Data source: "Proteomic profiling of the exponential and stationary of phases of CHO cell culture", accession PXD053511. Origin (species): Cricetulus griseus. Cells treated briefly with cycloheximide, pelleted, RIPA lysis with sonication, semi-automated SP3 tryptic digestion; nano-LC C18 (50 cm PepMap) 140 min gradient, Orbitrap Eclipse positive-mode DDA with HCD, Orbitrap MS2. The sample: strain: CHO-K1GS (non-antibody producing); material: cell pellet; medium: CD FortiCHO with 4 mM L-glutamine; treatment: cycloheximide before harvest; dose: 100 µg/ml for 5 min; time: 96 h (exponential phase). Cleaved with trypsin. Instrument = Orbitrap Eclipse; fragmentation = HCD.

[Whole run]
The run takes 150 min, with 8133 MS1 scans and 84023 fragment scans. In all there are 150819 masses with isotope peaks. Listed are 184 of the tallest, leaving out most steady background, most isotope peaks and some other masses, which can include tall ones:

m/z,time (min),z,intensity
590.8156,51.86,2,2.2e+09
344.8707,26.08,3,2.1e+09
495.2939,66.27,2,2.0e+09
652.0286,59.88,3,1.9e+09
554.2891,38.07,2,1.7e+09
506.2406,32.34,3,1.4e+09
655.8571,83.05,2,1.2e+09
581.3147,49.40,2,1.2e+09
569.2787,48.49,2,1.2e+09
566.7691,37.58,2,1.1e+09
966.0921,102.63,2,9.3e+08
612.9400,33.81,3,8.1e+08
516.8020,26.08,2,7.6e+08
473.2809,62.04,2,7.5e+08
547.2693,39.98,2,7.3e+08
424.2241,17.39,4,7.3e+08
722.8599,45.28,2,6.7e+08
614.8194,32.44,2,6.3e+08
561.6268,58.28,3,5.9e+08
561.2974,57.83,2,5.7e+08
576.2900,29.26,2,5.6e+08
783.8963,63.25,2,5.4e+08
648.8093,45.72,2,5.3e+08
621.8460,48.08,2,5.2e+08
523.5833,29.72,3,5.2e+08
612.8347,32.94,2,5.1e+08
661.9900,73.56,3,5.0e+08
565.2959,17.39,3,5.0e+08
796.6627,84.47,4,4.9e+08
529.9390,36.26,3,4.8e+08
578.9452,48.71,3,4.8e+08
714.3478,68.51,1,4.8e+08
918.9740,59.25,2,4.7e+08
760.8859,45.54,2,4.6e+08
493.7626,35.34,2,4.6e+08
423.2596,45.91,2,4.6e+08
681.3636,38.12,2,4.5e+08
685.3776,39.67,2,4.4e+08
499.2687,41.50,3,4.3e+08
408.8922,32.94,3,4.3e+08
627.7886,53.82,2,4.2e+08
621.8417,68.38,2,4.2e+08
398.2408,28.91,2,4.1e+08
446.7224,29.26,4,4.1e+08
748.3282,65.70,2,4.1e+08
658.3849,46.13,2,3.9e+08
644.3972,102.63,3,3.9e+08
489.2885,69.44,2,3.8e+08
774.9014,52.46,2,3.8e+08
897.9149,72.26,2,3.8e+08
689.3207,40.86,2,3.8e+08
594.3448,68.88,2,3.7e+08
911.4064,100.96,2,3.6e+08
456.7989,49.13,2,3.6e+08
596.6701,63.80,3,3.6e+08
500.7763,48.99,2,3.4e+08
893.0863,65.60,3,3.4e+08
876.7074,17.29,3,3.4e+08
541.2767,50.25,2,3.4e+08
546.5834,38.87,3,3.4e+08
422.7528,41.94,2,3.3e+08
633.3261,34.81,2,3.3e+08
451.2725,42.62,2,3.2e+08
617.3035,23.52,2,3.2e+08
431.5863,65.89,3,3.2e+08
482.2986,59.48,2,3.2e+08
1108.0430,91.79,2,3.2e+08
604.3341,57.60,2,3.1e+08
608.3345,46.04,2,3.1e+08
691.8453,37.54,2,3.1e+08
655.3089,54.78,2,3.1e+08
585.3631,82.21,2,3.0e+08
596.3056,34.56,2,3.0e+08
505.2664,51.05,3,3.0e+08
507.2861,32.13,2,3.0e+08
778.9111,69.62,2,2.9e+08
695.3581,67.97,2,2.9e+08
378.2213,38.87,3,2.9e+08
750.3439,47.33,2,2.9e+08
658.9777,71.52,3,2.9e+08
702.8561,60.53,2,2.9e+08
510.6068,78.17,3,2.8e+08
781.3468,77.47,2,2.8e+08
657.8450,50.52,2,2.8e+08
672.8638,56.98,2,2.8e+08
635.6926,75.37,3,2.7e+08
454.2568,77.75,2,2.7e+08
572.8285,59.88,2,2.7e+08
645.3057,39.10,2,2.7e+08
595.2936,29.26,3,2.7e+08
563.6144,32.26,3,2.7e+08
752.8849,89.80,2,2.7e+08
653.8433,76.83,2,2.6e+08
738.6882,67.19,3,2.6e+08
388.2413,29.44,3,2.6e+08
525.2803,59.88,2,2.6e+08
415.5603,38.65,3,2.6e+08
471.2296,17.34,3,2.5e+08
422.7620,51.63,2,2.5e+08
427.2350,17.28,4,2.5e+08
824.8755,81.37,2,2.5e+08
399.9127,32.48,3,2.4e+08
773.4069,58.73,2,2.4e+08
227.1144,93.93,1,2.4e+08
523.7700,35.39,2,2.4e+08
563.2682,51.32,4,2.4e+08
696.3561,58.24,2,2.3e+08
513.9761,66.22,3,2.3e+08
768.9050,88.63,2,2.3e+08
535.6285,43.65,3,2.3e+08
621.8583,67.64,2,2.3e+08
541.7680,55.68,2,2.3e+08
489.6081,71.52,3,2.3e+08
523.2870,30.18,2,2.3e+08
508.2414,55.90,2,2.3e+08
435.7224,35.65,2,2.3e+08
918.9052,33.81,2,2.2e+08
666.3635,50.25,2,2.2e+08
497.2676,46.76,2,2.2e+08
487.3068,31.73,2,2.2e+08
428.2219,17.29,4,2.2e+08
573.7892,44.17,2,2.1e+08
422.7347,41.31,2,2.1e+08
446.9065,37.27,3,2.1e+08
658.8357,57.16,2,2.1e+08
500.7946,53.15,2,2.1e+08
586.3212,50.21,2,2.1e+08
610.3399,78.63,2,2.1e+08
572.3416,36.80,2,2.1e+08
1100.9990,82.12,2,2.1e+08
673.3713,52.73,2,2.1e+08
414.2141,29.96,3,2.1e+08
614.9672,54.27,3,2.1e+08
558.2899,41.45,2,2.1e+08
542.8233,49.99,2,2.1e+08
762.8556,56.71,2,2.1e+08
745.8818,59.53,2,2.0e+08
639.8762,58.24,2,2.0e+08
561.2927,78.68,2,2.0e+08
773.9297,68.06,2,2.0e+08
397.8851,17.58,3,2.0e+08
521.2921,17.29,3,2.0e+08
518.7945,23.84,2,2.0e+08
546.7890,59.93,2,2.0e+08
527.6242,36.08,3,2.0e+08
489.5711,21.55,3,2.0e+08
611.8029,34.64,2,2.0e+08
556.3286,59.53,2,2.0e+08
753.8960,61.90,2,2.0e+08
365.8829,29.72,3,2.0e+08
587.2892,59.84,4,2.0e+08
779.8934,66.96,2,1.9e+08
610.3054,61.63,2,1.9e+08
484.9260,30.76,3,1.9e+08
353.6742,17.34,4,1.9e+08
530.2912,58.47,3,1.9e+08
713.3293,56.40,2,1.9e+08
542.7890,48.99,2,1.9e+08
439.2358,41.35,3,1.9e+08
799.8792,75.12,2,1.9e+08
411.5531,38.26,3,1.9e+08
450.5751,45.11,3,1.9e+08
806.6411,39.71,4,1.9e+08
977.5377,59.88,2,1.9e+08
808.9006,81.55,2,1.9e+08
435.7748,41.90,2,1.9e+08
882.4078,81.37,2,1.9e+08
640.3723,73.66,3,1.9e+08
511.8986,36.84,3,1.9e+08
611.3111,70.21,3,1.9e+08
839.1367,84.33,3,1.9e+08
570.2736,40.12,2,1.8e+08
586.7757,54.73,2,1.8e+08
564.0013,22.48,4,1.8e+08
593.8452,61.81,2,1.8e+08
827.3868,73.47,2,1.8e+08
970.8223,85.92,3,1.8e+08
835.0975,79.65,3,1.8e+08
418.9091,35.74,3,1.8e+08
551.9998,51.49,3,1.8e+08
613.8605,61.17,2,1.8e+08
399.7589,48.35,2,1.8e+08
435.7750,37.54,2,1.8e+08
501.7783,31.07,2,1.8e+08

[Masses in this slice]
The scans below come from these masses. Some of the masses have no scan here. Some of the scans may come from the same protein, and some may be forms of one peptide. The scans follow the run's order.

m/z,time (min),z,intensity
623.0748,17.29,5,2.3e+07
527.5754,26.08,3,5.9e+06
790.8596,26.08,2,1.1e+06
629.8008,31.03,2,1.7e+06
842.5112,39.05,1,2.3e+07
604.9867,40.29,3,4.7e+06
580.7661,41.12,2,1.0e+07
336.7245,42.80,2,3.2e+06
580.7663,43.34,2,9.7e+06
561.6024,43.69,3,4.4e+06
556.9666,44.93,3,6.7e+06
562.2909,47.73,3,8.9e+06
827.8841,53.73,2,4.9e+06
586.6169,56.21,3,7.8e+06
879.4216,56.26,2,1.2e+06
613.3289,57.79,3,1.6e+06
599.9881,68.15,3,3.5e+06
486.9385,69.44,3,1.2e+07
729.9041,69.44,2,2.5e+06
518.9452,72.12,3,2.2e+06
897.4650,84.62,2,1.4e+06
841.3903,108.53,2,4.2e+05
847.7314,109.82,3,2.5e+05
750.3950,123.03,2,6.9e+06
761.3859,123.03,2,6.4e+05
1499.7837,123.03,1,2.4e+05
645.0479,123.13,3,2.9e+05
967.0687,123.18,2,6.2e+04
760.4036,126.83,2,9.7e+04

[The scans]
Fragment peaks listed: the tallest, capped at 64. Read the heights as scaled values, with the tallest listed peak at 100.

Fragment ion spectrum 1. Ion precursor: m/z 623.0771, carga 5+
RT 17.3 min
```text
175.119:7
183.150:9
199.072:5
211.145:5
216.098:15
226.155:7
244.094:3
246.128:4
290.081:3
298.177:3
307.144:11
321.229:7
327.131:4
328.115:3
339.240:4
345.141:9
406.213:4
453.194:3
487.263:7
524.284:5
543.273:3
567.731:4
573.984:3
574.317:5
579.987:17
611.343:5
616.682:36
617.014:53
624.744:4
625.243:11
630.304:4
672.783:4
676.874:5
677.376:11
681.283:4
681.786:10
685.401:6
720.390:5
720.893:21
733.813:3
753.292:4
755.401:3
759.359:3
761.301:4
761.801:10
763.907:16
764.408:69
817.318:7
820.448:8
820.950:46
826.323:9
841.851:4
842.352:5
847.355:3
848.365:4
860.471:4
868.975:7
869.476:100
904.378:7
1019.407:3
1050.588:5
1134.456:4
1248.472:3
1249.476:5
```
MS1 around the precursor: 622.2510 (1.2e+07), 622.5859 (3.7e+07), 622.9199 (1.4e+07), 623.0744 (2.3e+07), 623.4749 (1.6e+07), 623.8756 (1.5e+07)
Top hit: unassigned

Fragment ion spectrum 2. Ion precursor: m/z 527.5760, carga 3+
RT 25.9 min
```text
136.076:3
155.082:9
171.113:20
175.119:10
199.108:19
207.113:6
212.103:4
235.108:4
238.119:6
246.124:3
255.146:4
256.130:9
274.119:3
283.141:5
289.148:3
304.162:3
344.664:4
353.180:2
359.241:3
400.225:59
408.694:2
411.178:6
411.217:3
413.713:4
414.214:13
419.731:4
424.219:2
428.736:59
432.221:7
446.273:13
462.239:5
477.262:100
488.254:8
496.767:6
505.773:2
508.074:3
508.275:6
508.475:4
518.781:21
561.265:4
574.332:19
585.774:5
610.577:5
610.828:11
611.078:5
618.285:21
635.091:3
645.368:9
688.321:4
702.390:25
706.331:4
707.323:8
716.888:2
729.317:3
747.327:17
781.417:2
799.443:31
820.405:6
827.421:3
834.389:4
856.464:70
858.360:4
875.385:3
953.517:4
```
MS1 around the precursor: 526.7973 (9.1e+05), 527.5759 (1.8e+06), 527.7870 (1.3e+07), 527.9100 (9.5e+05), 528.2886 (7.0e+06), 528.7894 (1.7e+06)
Top hit: SWHPPTQEGEQER
Match probability: 99%
From: Solute carrier family 35 member F6 (Slc35f6, G3GXR3)
Peak labels:
m/z 618.29: y(5)
m/z 747.33: y(6)
m/z 414.21: y(3)-H2O
m/z 175.12: y(1)
m/z 432.22: y(3)
m/z 411.18: b(3)
m/z 585.77: y(10) 2+
m/z 344.66: b(6)-H2O 2+
m/z 706.33: b(6)
m/z 858.36: y(7)-NH3
m/z 834.39: b(7)
m/z 688.32: b(6)-H2O
m/z 561.27: y(4)
m/z 246.12: a(2)
m/z 875.39: y(7)
m/z 729.32: y(6)-H2O
m/z 274.12: b(2)
m/z 304.16: y(2)
m/z 408.69: b(7)-H2O 2+
Probably co-isolated: TPGPGAQSALR, 2+, precursor 527.79. Ions: b(2) 199.11, b(3) 256.13, b(4) 353.18, y(3) 359.24, y(4) 446.27, y(5) 574.33, y(6) 645.37, y(7) 702.39, y(8) 799.44, y(9) 856.46, y(10) 953.52

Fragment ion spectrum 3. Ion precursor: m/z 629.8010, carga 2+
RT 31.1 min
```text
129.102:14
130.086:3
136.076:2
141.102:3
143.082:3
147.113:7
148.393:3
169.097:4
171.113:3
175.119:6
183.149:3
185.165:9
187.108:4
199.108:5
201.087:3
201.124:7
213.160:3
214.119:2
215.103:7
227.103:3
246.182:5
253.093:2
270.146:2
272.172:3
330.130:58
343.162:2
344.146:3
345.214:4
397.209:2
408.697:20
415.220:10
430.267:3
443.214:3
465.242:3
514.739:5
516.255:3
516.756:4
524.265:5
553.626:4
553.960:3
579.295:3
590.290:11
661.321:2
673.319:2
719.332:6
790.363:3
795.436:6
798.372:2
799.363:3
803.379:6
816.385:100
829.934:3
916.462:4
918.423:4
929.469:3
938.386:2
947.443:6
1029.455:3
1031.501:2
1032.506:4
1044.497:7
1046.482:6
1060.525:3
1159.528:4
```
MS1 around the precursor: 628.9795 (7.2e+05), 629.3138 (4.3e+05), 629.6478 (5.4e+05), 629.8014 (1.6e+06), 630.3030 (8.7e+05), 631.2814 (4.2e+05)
Top hit: VDDLPEGTQER
Match probability: 99%
From: Sister chromatid cohesion protein DCC1 (LOC118237659, A0A9J7GJK9)
Peak labels:
m/z 816.39: y(7)
m/z 330.13: b(3)
m/z 408.70: y(7) 2+
m/z 590.29: y(5)
m/z 415.22: a(4)
m/z 1044.50: y(9)
m/z 215.10: b(2)
m/z 719.33: y(6)
m/z 175.12: y(1)
m/z 199.11: internal PE-CO
m/z 1159.53: y(10)
m/z 187.11: a(2)
m/z 929.47: y(8)
m/z 227.10: internal PE
m/z 443.21: b(4)
m/z 344.15: internal DDL
m/z 799.36: y(7)-NH3
m/z 465.24: y(8) 2+
m/z 798.37: y(7)-H2O
m/z 397.21: internal LPEG

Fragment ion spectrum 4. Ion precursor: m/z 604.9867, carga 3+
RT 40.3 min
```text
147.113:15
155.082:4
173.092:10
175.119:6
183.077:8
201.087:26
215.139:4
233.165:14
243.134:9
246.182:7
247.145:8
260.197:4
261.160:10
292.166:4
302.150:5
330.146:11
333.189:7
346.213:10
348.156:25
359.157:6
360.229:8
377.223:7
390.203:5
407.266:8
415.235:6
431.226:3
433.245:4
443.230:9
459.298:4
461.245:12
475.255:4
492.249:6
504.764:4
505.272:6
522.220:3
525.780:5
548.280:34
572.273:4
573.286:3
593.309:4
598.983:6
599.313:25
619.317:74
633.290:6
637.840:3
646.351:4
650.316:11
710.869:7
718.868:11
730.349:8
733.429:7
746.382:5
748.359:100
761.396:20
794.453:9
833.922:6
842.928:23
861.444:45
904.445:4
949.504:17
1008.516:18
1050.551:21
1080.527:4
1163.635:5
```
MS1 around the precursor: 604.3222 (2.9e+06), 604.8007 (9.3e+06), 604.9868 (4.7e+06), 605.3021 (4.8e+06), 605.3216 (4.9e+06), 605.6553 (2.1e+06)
Top hit: KYTEQITSEKLDMVK
Match probability: 99%
From: NADH dehydrogenase [ubiquinone] 1 alpha subcomplex subunit 5 (Ndufa5, A0A8C2LLA0)
Peak labels:
m/z 599.31: parent-NH3 3+
m/z 842.93: y(14) 2+
m/z 1050.55: y(9)
m/z 761.40: y(13) 2+
m/z 949.50: y(8)
m/z 147.11: y(1)
m/z 718.87: b(12) 2+
m/z 650.32: b(5)
m/z 377.22: y(3)
m/z 246.18: y(2)
m/z 733.43: y(6)
m/z 710.87: y(12) 2+
m/z 598.98: parent-H2O 3+
m/z 492.25: y(4)
m/z 833.92: b(14) 2+
m/z 359.16: internal TEQ
m/z 633.29: b(5)-NH3
m/z 525.78: y(9) 2+
m/z 1163.64: y(10)
m/z 1080.53: b(9)
m/z 646.35: y(11) 2+
m/z 292.17: b(2)
m/z 475.26: y(8) 2+
m/z 637.84: y(11)-NH3 2+
m/z 522.22: internal YTEQ
Probably co-isolated: EAFLEASQSAR, 2+, precursor 604.80. Ions: y(1) 175.12, b(2) 201.09, y(3) 333.19, b(3) 348.16, y(4) 461.25, y(5) 548.28, y(6) 619.32, y(7) 748.36, y(8) 861.44, y(9) 1008.52

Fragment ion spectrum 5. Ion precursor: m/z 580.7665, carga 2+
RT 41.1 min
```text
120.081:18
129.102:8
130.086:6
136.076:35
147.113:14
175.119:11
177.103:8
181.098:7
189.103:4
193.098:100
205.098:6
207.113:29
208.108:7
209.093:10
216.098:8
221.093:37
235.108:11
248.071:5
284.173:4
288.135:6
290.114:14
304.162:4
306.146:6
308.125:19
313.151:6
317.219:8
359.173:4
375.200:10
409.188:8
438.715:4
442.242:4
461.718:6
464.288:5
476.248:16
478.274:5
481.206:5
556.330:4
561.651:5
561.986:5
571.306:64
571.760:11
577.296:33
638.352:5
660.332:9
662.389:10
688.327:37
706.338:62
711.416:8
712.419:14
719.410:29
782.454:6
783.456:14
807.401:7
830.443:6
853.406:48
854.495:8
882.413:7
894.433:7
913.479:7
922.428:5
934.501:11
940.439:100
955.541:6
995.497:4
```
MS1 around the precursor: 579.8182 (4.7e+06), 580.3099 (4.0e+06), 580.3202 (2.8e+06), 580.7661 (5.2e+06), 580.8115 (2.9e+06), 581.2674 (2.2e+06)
Top hit: GYFTHHDQR
Match probability: 55%
Close rivals: other, 45%
From: ADAM DEC1 (Adamdec1, A0A9J7KFL3), if the peptide is right
Peak labels:
m/z 940.44: y(7)
m/z 193.10: a(2)
m/z 221.09: b(2)
m/z 136.08: imm. Y
m/z 120.08: imm. F
m/z 571.76: parent-H2O 2+
m/z 175.12: y(1)
m/z 461.72: y(7)-H2O 2+
m/z 922.43: y(7)-H2O
Probably co-isolated: GFTAAGVLSAHK, 2+, precursor 579.82. Ions: y(1) 147.11, b(2) 205.10, y(2) 284.17, b(3) 306.15, y(4) 442.24, y(7) 711.42, y(8) 782.45

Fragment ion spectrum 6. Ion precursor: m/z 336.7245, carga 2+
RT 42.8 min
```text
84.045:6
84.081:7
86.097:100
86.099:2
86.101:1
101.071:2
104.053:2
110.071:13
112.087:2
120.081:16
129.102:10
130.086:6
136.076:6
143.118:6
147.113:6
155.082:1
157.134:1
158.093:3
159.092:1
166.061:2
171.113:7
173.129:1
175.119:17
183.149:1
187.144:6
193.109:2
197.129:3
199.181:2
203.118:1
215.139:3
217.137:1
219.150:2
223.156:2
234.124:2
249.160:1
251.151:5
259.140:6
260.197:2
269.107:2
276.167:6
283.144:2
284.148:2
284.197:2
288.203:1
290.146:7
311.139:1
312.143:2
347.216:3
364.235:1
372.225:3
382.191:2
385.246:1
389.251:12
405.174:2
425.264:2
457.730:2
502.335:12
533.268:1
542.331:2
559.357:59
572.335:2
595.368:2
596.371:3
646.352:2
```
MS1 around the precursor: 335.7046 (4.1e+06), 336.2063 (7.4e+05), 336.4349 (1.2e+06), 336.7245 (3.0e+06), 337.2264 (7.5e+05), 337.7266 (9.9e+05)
Top hit: LGLGGKK
Match probability: 85%
Close rivals: other, 15%
From: Uncharacterized protein (I79_017419, G3I1Z8)
Peak labels:
m/z 86.10: imm. L/I
m/z 559.36: y(6)
m/z 389.25: y(4)
m/z 502.34: y(5)
m/z 129.10: y(1)-H2O
m/z 171.11: b(2)
m/z 84.08: imm. K-NH3
m/z 130.09: y(1)-NH3
m/z 143.12: a(2)
m/z 147.11: y(1)
m/z 372.23: y(4)-NH3
m/z 284.20: b(3)
m/z 542.33: y(6)-NH3

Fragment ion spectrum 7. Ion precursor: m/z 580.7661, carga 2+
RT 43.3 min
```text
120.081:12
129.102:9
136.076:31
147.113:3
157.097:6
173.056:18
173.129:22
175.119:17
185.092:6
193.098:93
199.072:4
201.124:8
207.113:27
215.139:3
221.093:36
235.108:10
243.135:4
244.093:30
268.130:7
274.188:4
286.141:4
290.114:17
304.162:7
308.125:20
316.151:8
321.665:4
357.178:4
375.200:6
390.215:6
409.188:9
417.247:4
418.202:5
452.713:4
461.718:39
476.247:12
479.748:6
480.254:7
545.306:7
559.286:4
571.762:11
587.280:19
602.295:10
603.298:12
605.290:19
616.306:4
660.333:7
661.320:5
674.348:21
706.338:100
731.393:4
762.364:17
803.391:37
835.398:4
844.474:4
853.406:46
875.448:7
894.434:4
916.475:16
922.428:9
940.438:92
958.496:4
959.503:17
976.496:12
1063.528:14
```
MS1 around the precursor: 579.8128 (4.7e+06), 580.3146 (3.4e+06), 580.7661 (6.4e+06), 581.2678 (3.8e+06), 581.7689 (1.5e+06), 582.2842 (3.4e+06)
Top hit: GYFTHHDQR
Match probability: 60%
Close rivals: other, 40%
From: ADAM DEC1 (Adamdec1, A0A9J7KFL3), if the peptide is right
Peak labels:
m/z 193.10: a(2)
m/z 940.44: y(7)
m/z 461.72: y(7)-H2O 2+
m/z 221.09: b(2)
m/z 136.08: imm. Y
m/z 175.12: y(1)
m/z 120.08: imm. F
m/z 571.76: parent-H2O 2+
m/z 922.43: y(7)-H2O
m/z 418.20: y(3)
Probably co-isolated: DGALEEQIER, 2+, precursor 580.28. Ions: b(2) 173.06, b(3) 244.09, y(2) 304.16, b(4) 357.18, y(3) 417.25, y(4) 545.31, y(5) 674.35, y(6) 803.39, y(7) 916.48

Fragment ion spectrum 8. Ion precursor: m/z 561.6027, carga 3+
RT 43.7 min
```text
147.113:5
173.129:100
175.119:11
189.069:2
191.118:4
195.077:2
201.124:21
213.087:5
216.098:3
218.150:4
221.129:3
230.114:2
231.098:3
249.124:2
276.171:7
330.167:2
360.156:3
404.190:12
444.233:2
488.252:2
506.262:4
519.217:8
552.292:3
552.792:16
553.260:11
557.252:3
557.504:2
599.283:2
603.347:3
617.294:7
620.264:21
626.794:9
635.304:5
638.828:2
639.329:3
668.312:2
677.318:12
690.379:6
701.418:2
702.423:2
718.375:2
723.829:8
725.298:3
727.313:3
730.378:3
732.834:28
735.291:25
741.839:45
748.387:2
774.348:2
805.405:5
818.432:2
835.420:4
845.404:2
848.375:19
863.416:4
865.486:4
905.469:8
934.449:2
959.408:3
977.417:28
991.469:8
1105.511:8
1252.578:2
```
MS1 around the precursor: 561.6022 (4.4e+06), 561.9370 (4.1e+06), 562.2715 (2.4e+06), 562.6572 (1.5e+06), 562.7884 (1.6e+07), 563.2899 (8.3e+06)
Top hit: SIETFKEIDTDNDR
Match probability: 99%
From: peptidylprolyl isomerase (Fkbp7, A0A9J7G6D0)
Peak labels:
m/z 173.13: a(2)
m/z 741.84: y(12) 2+
m/z 977.42: y(8)
m/z 732.83: y(12)-H2O 2+
m/z 735.29: y(6)
m/z 201.12: b(2)
m/z 620.26: y(5)
m/z 848.38: y(7)
m/z 677.32: y(11) 2+
m/z 404.19: y(3)
m/z 553.26: y(9) 2+
m/z 175.12: y(1)
m/z 626.79: y(10) 2+
m/z 519.22: y(4)
m/z 1105.51: y(9)
m/z 276.17: internal FK
m/z 213.09: internal ET-H2O
m/z 835.42: b(7)
m/z 506.26: internal ETFK
m/z 221.13: internal TF-CO
m/z 959.41: y(8)-H2O
m/z 231.10: internal ET
m/z 330.17: b(3)
m/z 249.12: internal TF
m/z 668.31: y(11)-H2O 2+
m/z 1252.58: y(10)

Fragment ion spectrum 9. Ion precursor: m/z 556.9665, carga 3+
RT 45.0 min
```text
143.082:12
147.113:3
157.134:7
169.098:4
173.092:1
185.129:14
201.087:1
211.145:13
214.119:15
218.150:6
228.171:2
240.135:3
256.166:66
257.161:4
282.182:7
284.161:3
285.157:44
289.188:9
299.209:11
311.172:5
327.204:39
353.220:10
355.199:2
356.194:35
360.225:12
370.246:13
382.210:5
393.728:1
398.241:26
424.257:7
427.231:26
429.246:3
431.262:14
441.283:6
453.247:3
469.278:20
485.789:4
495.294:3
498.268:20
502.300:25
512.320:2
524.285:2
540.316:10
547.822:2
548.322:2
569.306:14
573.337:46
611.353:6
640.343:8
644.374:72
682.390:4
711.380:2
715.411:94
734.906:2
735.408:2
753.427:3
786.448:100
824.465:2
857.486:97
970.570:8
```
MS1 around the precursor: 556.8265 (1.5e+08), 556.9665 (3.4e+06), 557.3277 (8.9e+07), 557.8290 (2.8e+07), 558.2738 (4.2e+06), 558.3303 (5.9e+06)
Top hit: AELEIQKDALEPGQK
Match probability: 60%
Close rivals: other, 40%
From: Adenine phosphoribosyltransferase (APRT, P47952), if the peptide is right
Peak labels:
m/z 257.16: y(2)-H2O
m/z 147.11: y(1)
m/z 429.25: y(4)
m/z 735.41: y(13) 2+ 13C
m/z 734.91: y(13) 2+
m/z 201.09: b(2)
m/z 173.09: a(2)
Probably co-isolated: AAIAAAAAAAAAAK, 2+, precursor 556.83. Ions: b(2) 143.08, y(2) 218.15, b(3) 256.17, y(3) 289.19, b(4) 327.20, y(4) 360.23, b(5) 398.24, y(5) 431.26, b(6) 469.28, y(6) 502.30, b(7) 540.32, y(7) 573.34, b(8) 611.35, y(8) 644.37, b(9) 682.39, y(9) 715.41, b(10) 753.43, y(10) 786.45, b(11) 824.47, y(11) 857.49, y(12) 970.57

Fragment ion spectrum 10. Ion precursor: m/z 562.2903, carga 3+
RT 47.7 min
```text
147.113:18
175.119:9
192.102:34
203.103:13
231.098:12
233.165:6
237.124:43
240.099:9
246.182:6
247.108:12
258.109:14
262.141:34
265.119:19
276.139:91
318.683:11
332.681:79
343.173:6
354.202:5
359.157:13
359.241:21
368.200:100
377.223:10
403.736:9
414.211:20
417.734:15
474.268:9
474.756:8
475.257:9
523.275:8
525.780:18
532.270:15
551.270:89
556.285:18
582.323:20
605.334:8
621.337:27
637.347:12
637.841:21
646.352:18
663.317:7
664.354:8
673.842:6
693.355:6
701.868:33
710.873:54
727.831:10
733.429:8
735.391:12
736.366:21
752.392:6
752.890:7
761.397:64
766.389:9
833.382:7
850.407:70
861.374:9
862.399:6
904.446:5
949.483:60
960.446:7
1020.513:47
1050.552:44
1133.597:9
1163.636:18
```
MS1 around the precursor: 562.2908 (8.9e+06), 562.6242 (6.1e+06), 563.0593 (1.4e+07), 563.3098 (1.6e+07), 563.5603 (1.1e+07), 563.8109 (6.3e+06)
Against scan 4, this peptide measures about 128.09 Da lighter. Shared peaks include scan 4's y(6), y(8) 2+, y(9), y(9) 2+, y(10), y(11) 2+, y(12) 2+ and y(13) 2+.
Top hit: YTEQITSEKLDMVK
Match probability: 99%
From: NADH dehydrogenase [ubiquinone] 1 alpha subcomplex subunit 5 (Ndufa5, A0A8C2LLA0)
Peak labels:
m/z 761.40: y(13) 2+
m/z 710.87: y(12) 2+
m/z 1050.55: y(9)
m/z 237.12: a(2)
m/z 701.87: y(12)-H2O 2+
m/z 637.84: y(11)-NH3 2+
m/z 582.32: y(10) 2+
m/z 265.12: b(2)
m/z 646.35: y(11) 2+
m/z 1163.64: y(10)
m/z 525.78: y(9) 2+
m/z 556.29: parent-H2O 3+
m/z 147.11: y(1)
m/z 359.16: internal TEQ
m/z 637.35: y(11)-H2O 2+
m/z 247.11: b(2)-H2O
m/z 377.22: y(3)
m/z 475.26: y(8) 2+
m/z 733.43: y(6)
m/z 605.33: y(5)
m/z 752.89: y(13)-NH3 2+
m/z 246.18: y(2)
m/z 752.39: y(13)-H2O 2+
Probably co-isolated: RGEAHLAVNDFDLAR, 3+, precursor 561.96. Ions: y(1) 175.12, b(3) 343.17, y(3) 359.24, b(4) 414.21, y(4) 474.27, b(5) 551.27, y(5) 621.34, b(6) 664.35, b(7) 735.39, y(6) 736.37, y(7) 850.41, y(8) 949.48, y(9) 1020.51, y(10) 1133.60

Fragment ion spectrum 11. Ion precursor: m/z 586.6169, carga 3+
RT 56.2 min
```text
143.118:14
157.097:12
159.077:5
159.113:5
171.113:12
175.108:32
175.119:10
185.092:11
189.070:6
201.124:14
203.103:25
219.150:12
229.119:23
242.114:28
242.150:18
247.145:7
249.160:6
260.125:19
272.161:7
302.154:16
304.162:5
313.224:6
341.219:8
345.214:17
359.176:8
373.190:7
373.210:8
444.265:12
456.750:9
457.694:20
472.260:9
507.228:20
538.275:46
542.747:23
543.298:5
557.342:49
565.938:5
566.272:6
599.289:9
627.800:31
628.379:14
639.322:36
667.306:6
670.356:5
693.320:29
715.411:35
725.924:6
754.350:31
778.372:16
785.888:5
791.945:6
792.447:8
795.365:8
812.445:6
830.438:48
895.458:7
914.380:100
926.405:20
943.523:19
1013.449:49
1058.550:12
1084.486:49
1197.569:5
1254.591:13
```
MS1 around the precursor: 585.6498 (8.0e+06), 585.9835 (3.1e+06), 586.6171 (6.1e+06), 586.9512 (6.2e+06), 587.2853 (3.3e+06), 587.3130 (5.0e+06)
Top hit: TTGLMGLAVC(+57.02)DTPHER
Match probability: 99%
From: NADH dehydrogenase [ubiquinone] 1 alpha subcomplex subunit 5 (Ndufa5, A0A8C2LLA0)
Peak labels:
m/z 914.38: y(7)
m/z 1084.49: y(9)
m/z 1013.45: y(8)
m/z 538.28: y(4)
m/z 639.32: y(5)
m/z 175.11: a(2)
m/z 754.35: y(6)
m/z 627.80: y(11) 2+
m/z 693.32: y(12) 2+
m/z 242.11: b(3)-H2O
m/z 203.10: b(2)
m/z 542.75: y(9) 2+
m/z 457.69: y(7) 2+
m/z 507.23: y(8) 2+
m/z 260.13: b(3)
m/z 242.15: internal GLA
m/z 345.21: a(4)
m/z 778.37: y(14) 2+
m/z 302.15: internal GLM
m/z 143.12: internal GL-CO
m/z 1254.59: y(11)
m/z 171.11: internal GL
m/z 185.09: b(2)-H2O
m/z 175.12: y(1)
m/z 599.29: y(10) 2+
m/z 341.22: internal GLAV
m/z 373.21: b(4)
m/z 359.18: internal GLMG
m/z 272.16: internal TGL
m/z 373.19: internal MGLA
m/z 189.07: internal MG
m/z 304.16: y(2)
m/z 1197.57: y(10)
m/z 159.08: internal TG
Probably co-isolated: LDIDSAPITAR, 2+, precursor 586.32. Ions: b(2) 229.12, y(5) 557.34, y(6) 628.38, y(7) 715.41, y(8) 830.44, y(9) 943.52, y(10) 1058.55

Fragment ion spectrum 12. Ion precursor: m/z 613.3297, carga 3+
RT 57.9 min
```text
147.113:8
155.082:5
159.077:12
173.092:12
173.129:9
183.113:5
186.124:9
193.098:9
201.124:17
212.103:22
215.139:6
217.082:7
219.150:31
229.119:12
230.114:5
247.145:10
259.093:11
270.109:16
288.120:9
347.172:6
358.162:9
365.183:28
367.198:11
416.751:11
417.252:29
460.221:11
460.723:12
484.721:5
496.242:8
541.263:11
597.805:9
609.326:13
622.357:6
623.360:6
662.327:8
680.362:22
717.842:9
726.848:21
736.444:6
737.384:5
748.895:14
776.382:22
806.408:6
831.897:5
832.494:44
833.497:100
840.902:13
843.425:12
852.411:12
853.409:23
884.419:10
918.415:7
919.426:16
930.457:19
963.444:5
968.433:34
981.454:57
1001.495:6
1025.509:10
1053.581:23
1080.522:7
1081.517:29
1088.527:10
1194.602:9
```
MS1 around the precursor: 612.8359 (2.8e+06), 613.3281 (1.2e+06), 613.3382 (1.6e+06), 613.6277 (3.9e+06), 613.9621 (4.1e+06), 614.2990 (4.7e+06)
Top hit: GKLPGPTVSASYALEYGK
Match probability: 90%
From: Adenine phosphoribosyltransferase (APRT, P47952)
Peak labels:
m/z 680.36: y(6)
m/z 930.46: y(8)
m/z 609.33: y(5)
m/z 843.43: y(7)
m/z 367.20: y(3)
m/z 1088.53: y(10)
m/z 186.12: b(2)
m/z 147.11: y(1)
m/z 496.24: y(4)
m/z 1001.50: y(9)
Probably co-isolated: ASEVEEILDGNDEKYK, 3+, precursor 613.63. Ions: b(2) 159.08, b(3) 288.12, y(7) 853.41, y(8) 968.43, y(9) 1081.52, y(10) 1194.60

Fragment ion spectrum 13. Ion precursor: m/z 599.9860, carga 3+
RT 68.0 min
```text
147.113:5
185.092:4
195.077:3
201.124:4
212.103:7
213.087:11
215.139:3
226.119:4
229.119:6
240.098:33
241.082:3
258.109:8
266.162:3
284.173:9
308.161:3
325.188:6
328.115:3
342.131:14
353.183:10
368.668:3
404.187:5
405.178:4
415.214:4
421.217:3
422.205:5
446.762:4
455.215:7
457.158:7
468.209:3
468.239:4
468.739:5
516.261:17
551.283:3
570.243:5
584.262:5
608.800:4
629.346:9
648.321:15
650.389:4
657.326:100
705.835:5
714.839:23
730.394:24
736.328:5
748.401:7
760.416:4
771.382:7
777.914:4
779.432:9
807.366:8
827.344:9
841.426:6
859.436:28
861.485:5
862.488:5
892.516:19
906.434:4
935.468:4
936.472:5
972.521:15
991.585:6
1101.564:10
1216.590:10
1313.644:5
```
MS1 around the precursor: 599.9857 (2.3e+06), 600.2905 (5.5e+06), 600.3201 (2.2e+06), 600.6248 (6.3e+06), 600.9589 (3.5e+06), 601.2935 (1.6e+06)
Top hit: DKSYQNAVLEDIFKK
Match probability: 90%
From: peptidylprolyl isomerase (Fkbp7, A0A9J7G6D0)
Peak labels:
m/z 892.52: y(7)
m/z 779.43: y(6)
m/z 807.37: b(7)
m/z 991.59: y(8)
m/z 147.11: y(1)
m/z 404.19: b(7) 2+
m/z 736.33: b(6)
m/z 906.43: b(8)
m/z 650.39: y(5)
m/z 226.12: b(2)-H2O
m/z 777.91: y(13) 2+
m/z 446.76: y(7) 2+
m/z 368.67: b(6) 2+
Probably co-isolated: EQLDPDELETITMHK, 3+, precursor 600.29. Ions: b(2) 258.11, y(2) 284.17, y(3) 415.21, y(4) 516.26, y(5) 629.35, y(6) 730.39, b(7) 827.34, y(7) 859.44, y(8) 972.52, y(9) 1101.56, y(10) 1216.59, y(11) 1313.64

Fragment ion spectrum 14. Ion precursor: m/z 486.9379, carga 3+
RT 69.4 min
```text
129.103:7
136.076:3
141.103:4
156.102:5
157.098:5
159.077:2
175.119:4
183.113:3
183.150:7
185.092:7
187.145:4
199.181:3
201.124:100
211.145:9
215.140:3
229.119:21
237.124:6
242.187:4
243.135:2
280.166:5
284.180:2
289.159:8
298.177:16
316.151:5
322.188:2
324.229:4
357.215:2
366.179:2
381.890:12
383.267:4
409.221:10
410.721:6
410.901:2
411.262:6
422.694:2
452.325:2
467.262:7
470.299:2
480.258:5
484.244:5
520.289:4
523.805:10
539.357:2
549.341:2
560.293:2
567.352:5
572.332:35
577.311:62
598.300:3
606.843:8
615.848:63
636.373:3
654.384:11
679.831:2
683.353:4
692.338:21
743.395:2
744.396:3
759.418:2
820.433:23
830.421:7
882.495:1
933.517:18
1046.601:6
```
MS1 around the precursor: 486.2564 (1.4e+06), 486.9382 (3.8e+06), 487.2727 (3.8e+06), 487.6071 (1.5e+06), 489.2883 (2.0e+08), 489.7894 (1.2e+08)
Top hit: DISPLLKDPASFR
Match probability: 99%
From: Adenine phosphoribosyltransferase (APRT, P47952)
Peak labels:
m/z 201.12: a(2)
m/z 615.85: y(11) 2+
m/z 577.31: y(5)
m/z 572.33: y(10) 2+
m/z 820.43: y(7)
m/z 692.34: y(6)
m/z 229.12: b(2)
m/z 933.52: y(8)
m/z 298.18: internal ISP
m/z 381.89: y(10) 3+
m/z 409.22: y(3)
m/z 523.81: y(9) 2+
m/z 211.15: internal PL
m/z 606.84: y(11)-H2O 2+
m/z 289.16: y(5) 2+
m/z 467.26: y(8) 2+
m/z 183.15: internal PL-CO
m/z 185.09: internal SP
m/z 410.72: y(7) 2+
m/z 411.26: internal ISPL
m/z 1046.60: y(9)
m/z 157.10: internal SP-CO
m/z 480.26: y(4)
m/z 280.17: internal ISP-H2O
m/z 567.35: internal PLLKD
m/z 316.15: b(3)
m/z 175.12: y(1)
m/z 242.19: internal LK
m/z 324.23: internal PLL
m/z 357.22: internal LKD
m/z 470.30: internal LLKD
m/z 410.90: y(11) 3+
m/z 159.08: internal AS
m/z 322.19: y(2)
m/z 452.33: internal PLLK
m/z 882.50: b(8)

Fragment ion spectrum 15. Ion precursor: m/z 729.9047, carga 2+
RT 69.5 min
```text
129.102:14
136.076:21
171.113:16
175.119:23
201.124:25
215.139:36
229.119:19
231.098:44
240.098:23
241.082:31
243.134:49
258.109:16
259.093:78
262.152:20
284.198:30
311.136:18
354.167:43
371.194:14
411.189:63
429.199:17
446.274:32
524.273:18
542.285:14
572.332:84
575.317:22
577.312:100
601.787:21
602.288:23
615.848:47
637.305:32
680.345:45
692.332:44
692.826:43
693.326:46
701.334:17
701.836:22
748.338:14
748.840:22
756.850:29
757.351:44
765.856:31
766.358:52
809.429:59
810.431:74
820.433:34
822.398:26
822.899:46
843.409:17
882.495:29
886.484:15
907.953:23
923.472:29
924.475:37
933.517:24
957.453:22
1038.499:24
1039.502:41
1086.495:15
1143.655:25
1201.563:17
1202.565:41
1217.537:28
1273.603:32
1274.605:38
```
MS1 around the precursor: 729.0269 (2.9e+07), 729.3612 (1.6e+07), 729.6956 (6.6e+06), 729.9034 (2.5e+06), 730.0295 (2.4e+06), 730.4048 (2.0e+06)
The same neutral mass as scan 14, at another charge and at about the same time. Shared peaks include scan 14's b(8), y(1), y(5), y(6), y(7), y(8), y(10) 2+ and y(11) 2+.
Top hit: DISPLLKDPASFR
Match probability: 99%
From: Adenine phosphoribosyltransferase (APRT, P47952)
Peak labels:
m/z 577.31: y(5)
m/z 572.33: y(10) 2+
m/z 615.85: y(11) 2+
m/z 692.33: y(6)
m/z 820.43: y(7)
m/z 882.50: b(8)
m/z 1143.66: y(10)
m/z 201.12: a(2)
m/z 933.52: y(8)
m/z 175.12: y(1)
m/z 229.12: b(2)
Probably co-isolated: EELGLIEQAYDNPHEALSR, 3+, precursor 728.69. Ions: b(2) 259.09, y(2) 262.15, b(4) 429.20, y(4) 446.27, b(5) 542.29, y(5) 575.32, y(7) 809.43, y(8) 923.47, y(9) 1038.50, y(10) 1201.56

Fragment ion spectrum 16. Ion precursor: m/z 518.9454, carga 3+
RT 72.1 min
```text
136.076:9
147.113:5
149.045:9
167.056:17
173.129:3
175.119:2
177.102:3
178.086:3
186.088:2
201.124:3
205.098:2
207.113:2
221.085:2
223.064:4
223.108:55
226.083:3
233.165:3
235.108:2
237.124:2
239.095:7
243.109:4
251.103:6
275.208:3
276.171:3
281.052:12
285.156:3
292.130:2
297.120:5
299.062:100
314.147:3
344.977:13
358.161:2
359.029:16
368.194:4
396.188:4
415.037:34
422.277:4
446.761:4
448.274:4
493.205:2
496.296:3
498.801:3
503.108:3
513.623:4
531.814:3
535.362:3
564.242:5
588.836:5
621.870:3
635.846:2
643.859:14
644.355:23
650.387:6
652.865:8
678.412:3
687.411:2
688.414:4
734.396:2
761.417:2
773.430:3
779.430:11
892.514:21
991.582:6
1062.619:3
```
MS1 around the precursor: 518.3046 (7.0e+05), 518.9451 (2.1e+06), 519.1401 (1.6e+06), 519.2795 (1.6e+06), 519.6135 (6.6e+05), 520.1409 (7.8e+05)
Against scan 13, this peptide measures about 243.12 Da lighter. Shared peaks include scan 13's y(1), y(5), y(6), y(7), y(7) 2+ and y(8). Shifted by that mass: that scan's b(6) to 493.21 (b(4) here), b(7) to 564.24 (b(5) here).
Top hit: SYQNAVLEDIFKK
Match probability: 99%
From: peptidylprolyl isomerase (Fkbp7, A0A9J7G6D0)
Peak labels:
m/z 223.11: a(2)
m/z 644.36: y(11)-NH3 2+
m/z 892.51: y(7)
m/z 643.86: y(11)-H2O 2+
m/z 779.43: y(6)
m/z 136.08: imm. Y
m/z 652.87: y(11) 2+
m/z 650.39: y(5)
m/z 251.10: b(2)
m/z 991.58: y(8)
m/z 564.24: b(5)
m/z 588.84: y(10) 2+
m/z 147.11: y(1)
m/z 422.28: y(3)
m/z 446.76: y(7) 2+
m/z 285.16: internal NAV
m/z 535.36: y(4)
m/z 1062.62: y(9)
m/z 314.15: internal QNA
m/z 531.81: y(9) 2+
m/z 275.21: y(2)
m/z 496.30: y(8) 2+
m/z 358.16: internal LED
m/z 734.40: y(12) 2+
m/z 761.42: y(6)-H2O
m/z 493.21: b(4)

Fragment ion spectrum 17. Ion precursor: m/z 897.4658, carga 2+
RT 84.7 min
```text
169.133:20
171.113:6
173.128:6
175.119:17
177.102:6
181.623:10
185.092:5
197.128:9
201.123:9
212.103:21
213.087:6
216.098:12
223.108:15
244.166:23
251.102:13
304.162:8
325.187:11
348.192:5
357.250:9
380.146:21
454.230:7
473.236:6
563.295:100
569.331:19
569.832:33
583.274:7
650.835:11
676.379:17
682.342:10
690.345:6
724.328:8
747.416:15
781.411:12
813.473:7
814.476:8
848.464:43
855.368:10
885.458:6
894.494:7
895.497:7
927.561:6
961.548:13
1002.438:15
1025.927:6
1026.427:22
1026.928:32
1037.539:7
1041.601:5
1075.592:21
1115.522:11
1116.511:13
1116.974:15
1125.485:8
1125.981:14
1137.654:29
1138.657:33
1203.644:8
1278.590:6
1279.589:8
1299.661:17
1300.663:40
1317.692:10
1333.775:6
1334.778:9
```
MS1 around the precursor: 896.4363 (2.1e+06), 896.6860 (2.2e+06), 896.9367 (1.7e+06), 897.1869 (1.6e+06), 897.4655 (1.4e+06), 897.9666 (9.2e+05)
Top hit: SLFENQNITAIPSGFR
Match probability: 99%
From: Lethal(3)malignant brain tumor-like protein 3 (H671_2g6693, A0A061IHB0)
Peak labels:
m/z 563.30: y(5)
m/z 848.46: y(8)
m/z 1300.66: y(12)-NH3
m/z 1075.59: y(10)
m/z 676.38: y(6)
m/z 175.12: y(1)
m/z 747.42: y(7)
m/z 961.55: y(9)
m/z 650.84: y(12)-NH3 2+
m/z 1317.69: y(12)
m/z 201.12: b(2)
m/z 1203.64: y(11)
m/z 173.13: a(2)
m/z 348.19: b(3)
Probably co-isolated: SQKEEDEQEDLTKDMEDPTPVPNIEEVVLPK, 4+, precursor 896.18. Ions: b(2) 216.10, y(2) 244.17, y(3) 357.25, b(4) 473.24, y(7) 813.47, y(10) 1137.65, y(12) 1333.78

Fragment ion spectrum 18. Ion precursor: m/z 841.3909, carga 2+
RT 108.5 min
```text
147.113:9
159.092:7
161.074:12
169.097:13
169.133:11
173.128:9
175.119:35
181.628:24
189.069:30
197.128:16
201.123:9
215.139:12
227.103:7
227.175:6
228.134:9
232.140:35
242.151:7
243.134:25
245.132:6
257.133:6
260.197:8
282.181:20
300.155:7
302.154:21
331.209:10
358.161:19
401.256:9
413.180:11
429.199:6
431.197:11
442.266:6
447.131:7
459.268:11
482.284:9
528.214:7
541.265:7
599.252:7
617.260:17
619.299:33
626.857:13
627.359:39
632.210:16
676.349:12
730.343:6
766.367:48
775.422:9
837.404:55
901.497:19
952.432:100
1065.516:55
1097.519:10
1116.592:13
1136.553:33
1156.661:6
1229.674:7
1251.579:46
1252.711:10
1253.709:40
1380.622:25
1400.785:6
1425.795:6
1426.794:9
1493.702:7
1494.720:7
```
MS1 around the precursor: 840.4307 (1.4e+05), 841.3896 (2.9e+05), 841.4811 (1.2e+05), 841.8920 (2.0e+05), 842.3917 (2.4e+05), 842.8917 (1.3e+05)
Top hit: GMLEDALDAFC(+57.02)QVGR
Match probability: 99%
From: Solute carrier family 35 member F6 (Slc35f6, G3GXR3)
Peak labels:
m/z 952.43: y(8)
m/z 837.40: y(7)
m/z 1065.52: y(9)
m/z 766.37: y(6)
m/z 1251.58: y(11)
m/z 232.14: y(2)
m/z 175.12: y(1)
m/z 619.30: y(5)
m/z 1136.55: y(10)
m/z 189.07: b(2)
m/z 1380.62: y(12)
m/z 243.13: internal LE
m/z 302.15: b(3)
m/z 358.16: internal LED
m/z 617.26: b(6)
m/z 161.07: a(2)
m/z 215.14: internal LE-CO
m/z 459.27: y(4)
m/z 431.20: b(4)
m/z 331.21: y(3)
m/z 300.16: internal DAL
m/z 599.25: b(6)-H2O
m/z 528.21: b(5)-H2O
m/z 1493.70: y(13)
m/z 429.20: internal LEDA
m/z 730.34: b(7)
m/z 245.13: internal ML
Probably co-isolated: GGLELGDAGAAGQPVLTNPWNIMIK, 3+, precursor 841.44. Ions: y(1) 147.11, b(3) 228.13, y(2) 260.20, y(7) 901.50, b(13) 1097.52, y(9) 1116.59, y(10) 1229.67, y(12) 1425.80

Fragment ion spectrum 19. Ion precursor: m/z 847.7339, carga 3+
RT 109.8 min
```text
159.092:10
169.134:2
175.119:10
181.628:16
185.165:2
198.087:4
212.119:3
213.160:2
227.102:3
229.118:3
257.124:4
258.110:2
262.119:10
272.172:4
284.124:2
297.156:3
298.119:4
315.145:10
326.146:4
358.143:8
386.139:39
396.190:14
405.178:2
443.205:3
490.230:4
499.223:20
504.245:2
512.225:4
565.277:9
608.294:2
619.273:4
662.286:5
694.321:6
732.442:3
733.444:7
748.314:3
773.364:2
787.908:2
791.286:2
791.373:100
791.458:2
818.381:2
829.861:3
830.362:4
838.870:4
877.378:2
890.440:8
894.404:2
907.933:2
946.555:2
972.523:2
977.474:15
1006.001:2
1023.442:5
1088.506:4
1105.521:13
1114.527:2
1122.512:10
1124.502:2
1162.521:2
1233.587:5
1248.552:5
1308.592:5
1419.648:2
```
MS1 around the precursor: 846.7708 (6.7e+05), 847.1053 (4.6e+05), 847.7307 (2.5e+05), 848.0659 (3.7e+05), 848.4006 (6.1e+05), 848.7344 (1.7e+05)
Top hit: FNLDEFQEVWQQSVPEGMTTR
Match probability: 99%
From: Sister chromatid cohesion protein DCC1 (LOC118237659, A0A9J7GJK9)
Peak labels:
m/z 791.37: y(7)
m/z 977.47: y(9)
m/z 396.19: y(7) 2+
m/z 159.09: imm. W
m/z 175.12: y(1)
m/z 262.12: b(2)
m/z 1122.51: b(9)
m/z 315.15: internal WQ
m/z 565.28: y(5)
m/z 890.44: y(8)
m/z 694.32: y(6)
m/z 1308.59: b(10)
m/z 1023.44: b(8)
m/z 1233.59: y(11)
m/z 490.23: b(4)
m/z 619.27: b(5)
m/z 1088.51: y(10)-NH3
m/z 257.12: internal QQ
m/z 227.10: internal PE
m/z 443.21: internal WQQ
m/z 229.12: internal LD
m/z 894.40: b(7)
m/z 284.12: internal PEG
m/z 608.29: y(11)-H2O 2+
m/z 405.18: internal EFQ
m/z 773.36: y(7)-H2O
m/z 504.25: internal FQEV
m/z 258.11: internal QE
m/z 877.38: b(7)-NH3

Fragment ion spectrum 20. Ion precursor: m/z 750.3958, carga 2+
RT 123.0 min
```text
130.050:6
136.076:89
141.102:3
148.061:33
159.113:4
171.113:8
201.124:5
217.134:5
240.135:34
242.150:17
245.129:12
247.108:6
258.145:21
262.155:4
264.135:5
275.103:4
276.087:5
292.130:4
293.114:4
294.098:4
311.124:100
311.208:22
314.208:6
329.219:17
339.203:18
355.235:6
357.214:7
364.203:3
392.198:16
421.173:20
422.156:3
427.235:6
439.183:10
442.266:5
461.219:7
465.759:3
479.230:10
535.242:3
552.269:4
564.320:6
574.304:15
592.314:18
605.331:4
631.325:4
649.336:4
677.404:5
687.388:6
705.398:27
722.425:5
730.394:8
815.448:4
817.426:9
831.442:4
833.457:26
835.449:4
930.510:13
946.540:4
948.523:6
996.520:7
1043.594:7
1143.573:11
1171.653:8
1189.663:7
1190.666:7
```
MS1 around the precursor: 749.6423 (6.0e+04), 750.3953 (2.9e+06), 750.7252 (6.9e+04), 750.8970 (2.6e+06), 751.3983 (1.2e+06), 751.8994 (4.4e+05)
Top hit: LGSVPFFSLLQYE
Match probability: 99%
From: Adenine phosphoribosyltransferase (APRT, P47952)
Peak labels:
m/z 311.12: y(2)
m/z 136.08: imm. Y
m/z 240.14: b(3)-H2O
m/z 148.06: y(1)
m/z 705.40: internal PFFSLL
m/z 258.15: b(3)
m/z 421.17: y(3)-H2O
m/z 339.20: b(4)-H2O
m/z 592.31: internal PFFSL
m/z 329.22: a(4)
m/z 242.15: internal LQ
m/z 392.20: internal PFF
m/z 930.51: b(9)-H2O
m/z 245.13: internal PF
m/z 1143.57: y(9)
m/z 479.23: internal PFFS
m/z 439.18: y(3)
m/z 817.43: b(8)-H2O
m/z 171.11: b(2)
m/z 1171.65: b(11)-H2O
m/z 730.39: b(7)-H2O
m/z 1043.59: b(10)-H2O
m/z 1190.67: b(11) 13C
m/z 1189.66: b(11)
m/z 357.21: b(4)
m/z 130.05: y(1)-H2O
m/z 948.52: b(9)
m/z 355.24: internal LLQ
m/z 314.21: internal SLL
m/z 217.13: internal PF-CO
m/z 442.27: internal SLLQ
m/z 264.14: internal QY-CO
m/z 201.12: internal SL
m/z 293.11: y(2)-H2O
m/z 292.13: internal QY
m/z 552.27: y(4)
m/z 535.24: y(4)-NH3
m/z 422.16: y(3)-NH3

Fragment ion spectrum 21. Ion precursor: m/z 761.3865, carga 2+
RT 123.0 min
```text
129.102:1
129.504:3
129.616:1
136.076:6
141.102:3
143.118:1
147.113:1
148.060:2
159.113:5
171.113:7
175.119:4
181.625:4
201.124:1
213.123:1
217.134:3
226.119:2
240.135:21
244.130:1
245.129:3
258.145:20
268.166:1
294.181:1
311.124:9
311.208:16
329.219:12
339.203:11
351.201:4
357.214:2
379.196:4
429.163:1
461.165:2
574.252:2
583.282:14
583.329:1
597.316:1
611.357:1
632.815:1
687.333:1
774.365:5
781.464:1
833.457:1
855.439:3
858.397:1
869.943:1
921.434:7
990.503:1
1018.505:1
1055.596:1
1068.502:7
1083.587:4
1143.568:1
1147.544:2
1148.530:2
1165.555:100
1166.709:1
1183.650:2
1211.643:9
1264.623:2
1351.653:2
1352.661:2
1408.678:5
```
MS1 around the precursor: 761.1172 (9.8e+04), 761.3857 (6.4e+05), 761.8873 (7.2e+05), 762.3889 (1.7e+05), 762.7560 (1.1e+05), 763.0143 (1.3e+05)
Top hit: unidentified

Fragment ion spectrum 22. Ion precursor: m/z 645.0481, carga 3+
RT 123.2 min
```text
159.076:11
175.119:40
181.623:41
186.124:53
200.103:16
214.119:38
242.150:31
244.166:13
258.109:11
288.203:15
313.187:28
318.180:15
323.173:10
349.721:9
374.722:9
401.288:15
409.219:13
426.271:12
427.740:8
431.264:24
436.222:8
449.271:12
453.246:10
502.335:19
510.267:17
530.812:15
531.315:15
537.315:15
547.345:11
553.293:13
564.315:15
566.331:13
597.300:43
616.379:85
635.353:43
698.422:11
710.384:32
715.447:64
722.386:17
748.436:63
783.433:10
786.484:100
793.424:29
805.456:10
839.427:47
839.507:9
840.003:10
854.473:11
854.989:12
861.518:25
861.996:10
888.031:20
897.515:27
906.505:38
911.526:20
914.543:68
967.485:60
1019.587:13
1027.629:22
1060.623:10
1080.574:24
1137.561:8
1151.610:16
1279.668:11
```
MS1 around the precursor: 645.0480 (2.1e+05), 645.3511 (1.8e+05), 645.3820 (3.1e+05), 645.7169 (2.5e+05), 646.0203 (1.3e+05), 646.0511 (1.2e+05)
Top hit: ASPPQLQALLQAVNTLLR
Match probability: 99%
From: Peroxisomal membrane protein 4 (H671_6g15514, A0A061HXW3)
Peak labels:
m/z 786.48: y(7)
m/z 616.38: y(5)
m/z 914.54: y(8)
m/z 715.45: y(6)
m/z 635.35: internal PPQLQA
m/z 175.12: y(1)
m/z 906.51: b(9)
m/z 793.42: b(8)
m/z 313.19: internal LQA
m/z 897.52: y(8)-NH3
m/z 1027.63: y(9)
m/z 888.03: y(16) 2+
m/z 502.34: y(4)
m/z 722.39: b(7)
m/z 288.20: y(2)
m/z 401.29: y(3)
m/z 564.32: internal PPQLQ
m/z 1019.59: b(10)
m/z 426.27: internal LQAL
m/z 159.08: b(2)
m/z 698.42: y(6)-NH3
m/z 840.00: y(15) 2+ 13C
m/z 323.17: internal PPQ
m/z 839.51: y(15) 2+

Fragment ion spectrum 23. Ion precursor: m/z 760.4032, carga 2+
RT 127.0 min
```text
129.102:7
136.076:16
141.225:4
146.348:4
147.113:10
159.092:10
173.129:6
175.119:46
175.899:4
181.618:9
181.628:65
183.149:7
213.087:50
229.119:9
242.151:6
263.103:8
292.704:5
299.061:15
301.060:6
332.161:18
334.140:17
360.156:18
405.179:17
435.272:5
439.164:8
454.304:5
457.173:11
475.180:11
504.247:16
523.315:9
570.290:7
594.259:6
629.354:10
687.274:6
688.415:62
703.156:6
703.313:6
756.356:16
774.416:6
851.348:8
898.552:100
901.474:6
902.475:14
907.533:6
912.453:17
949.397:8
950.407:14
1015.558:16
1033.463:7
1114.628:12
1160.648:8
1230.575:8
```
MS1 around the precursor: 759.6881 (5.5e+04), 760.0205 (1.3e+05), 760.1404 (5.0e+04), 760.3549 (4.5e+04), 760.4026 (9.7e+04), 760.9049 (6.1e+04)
Top hit: S(+27.99)FPDFPIPGVLFR
Match probability: 50%
Close rivals: (+27.99)-SFPDFPIPGVLFR, 35%
These differ only in where the modification sits.
From: Adenine phosphoribosyltransferase (APRT, P47952)
Peak labels under the best match:
m/z 898.55: y(8)
m/z 688.42: y(6)
m/z 175.12: y(1)
m/z 332.16: a(3)
m/z 360.16: b(3)
m/z 475.18: b(4)
m/z 457.17: b(4)-H2O
m/z 629.35: y(11) 2+
m/z 523.32: y(9) 2+
m/z 263.10: b(2)
m/z 1160.65: y(10)
m/z 570.29: internal PDFPI
m/z 435.27: y(3)

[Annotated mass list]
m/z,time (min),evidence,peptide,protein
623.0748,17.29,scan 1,unassigned,-
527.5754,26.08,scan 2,SWHPPTQEGEQER,Slc35f6
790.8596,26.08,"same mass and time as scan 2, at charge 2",SWHPPTQEGEQER,Slc35f6
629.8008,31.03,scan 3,VDDLPEGTQER,Sister chromatid cohesion protein DCC1 (A0A9J7GJK9)
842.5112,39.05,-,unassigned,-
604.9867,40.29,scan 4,KYTEQITSEKLDMVK,Ndufa5
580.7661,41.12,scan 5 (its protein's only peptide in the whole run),GYFTHHDQR (uncertain),"Adamdec1, if the peptide is right (rests on one peptide)"
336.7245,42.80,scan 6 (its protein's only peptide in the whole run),LGLGGKK,Uncharacterized protein (G3I1Z8) (rests on one peptide)
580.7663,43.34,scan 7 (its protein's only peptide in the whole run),GYFTHHDQR (uncertain),"Adamdec1, if the peptide is right (rests on one peptide)"
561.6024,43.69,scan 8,SIETFKEIDTDNDR,Fkbp7
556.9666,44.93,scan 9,AELEIQKDALEPGQK (uncertain),"APRT, if the peptide is right"
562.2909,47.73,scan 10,YTEQITSEKLDMVK,Ndufa5
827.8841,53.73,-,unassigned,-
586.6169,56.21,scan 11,TTGLMGLAVC(+57.02)DTPHER,Ndufa5
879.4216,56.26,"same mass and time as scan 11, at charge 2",TTGLMGLAVC(+57.02)DTPHER,Ndufa5
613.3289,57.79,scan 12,GKLPGPTVSASYALEYGK,APRT
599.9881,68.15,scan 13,DKSYQNAVLEDIFKK,Fkbp7
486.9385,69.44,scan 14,DISPLLKDPASFR,APRT
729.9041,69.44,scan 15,DISPLLKDPASFR,APRT
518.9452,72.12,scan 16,SYQNAVLEDIFKK,Fkbp7
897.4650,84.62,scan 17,SLFENQNITAIPSGFR,Lethal(3)malignant brain tumor-like protein 3 (A0A061IHB0)
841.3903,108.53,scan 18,GMLEDALDAFC(+57.02)QVGR,Slc35f6
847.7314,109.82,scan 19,FNLDEFQEVWQQSVPEGMTTR,Sister chromatid cohesion protein DCC1 (A0A9J7GJK9)
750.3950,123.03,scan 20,LGSVPFFSLLQYE,APRT
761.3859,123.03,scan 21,unassigned,-
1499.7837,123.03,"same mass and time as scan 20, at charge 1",LGSVPFFSLLQYE,APRT
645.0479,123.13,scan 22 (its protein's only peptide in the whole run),ASPPQLQALLQAVNTLLR,Peroxisomal membrane protein 4 (A0A061HXW3) (rests on one peptide)
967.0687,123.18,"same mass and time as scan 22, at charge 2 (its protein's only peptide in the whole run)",ASPPQLQALLQAVNTLLR,Peroxisomal membrane protein 4 (A0A061HXW3) (rests on one peptide)
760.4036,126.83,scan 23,S(+27.99)FPDFPIPGVLFR (site uncertain),APRT

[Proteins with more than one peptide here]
- Scans 2 and 18: 2 peptides of Solute carrier family 35 member F6 (Slc35f6, G3GXR3). These scans cover residues 244-258 and 347-359 of its 372 residues.
- Scans 3 and 19: 2 peptides of Sister chromatid cohesion protein DCC1 (LOC118237659, A0A9J7GJK9). These scans cover residues 377-397 and 421-431 of its 487 residues.
- Scans 4, 10 and 11: 3 peptides of NADH dehydrogenase [ubiquinone] 1 alpha subcomplex subunit 5 (Ndufa5, A0A8C2LLA0). These scans cover residues 8-23 and 46-60 of its 116 residues.
- Scans 8, 13 and 16: 3 peptides of peptidylprolyl isomerase (Fkbp7, A0A9J7G6D0). These scans cover residues 178-191 and 214-228 of its 250 residues.
- Scans 12, 14, 15, 20 and 23: 4 peptides of Adenine phosphoribosyltransferase (APRT, P47952). These scans cover residues 15-40, 90-107 and 168-180 of its 180 residues. Scan 9 may belong here too.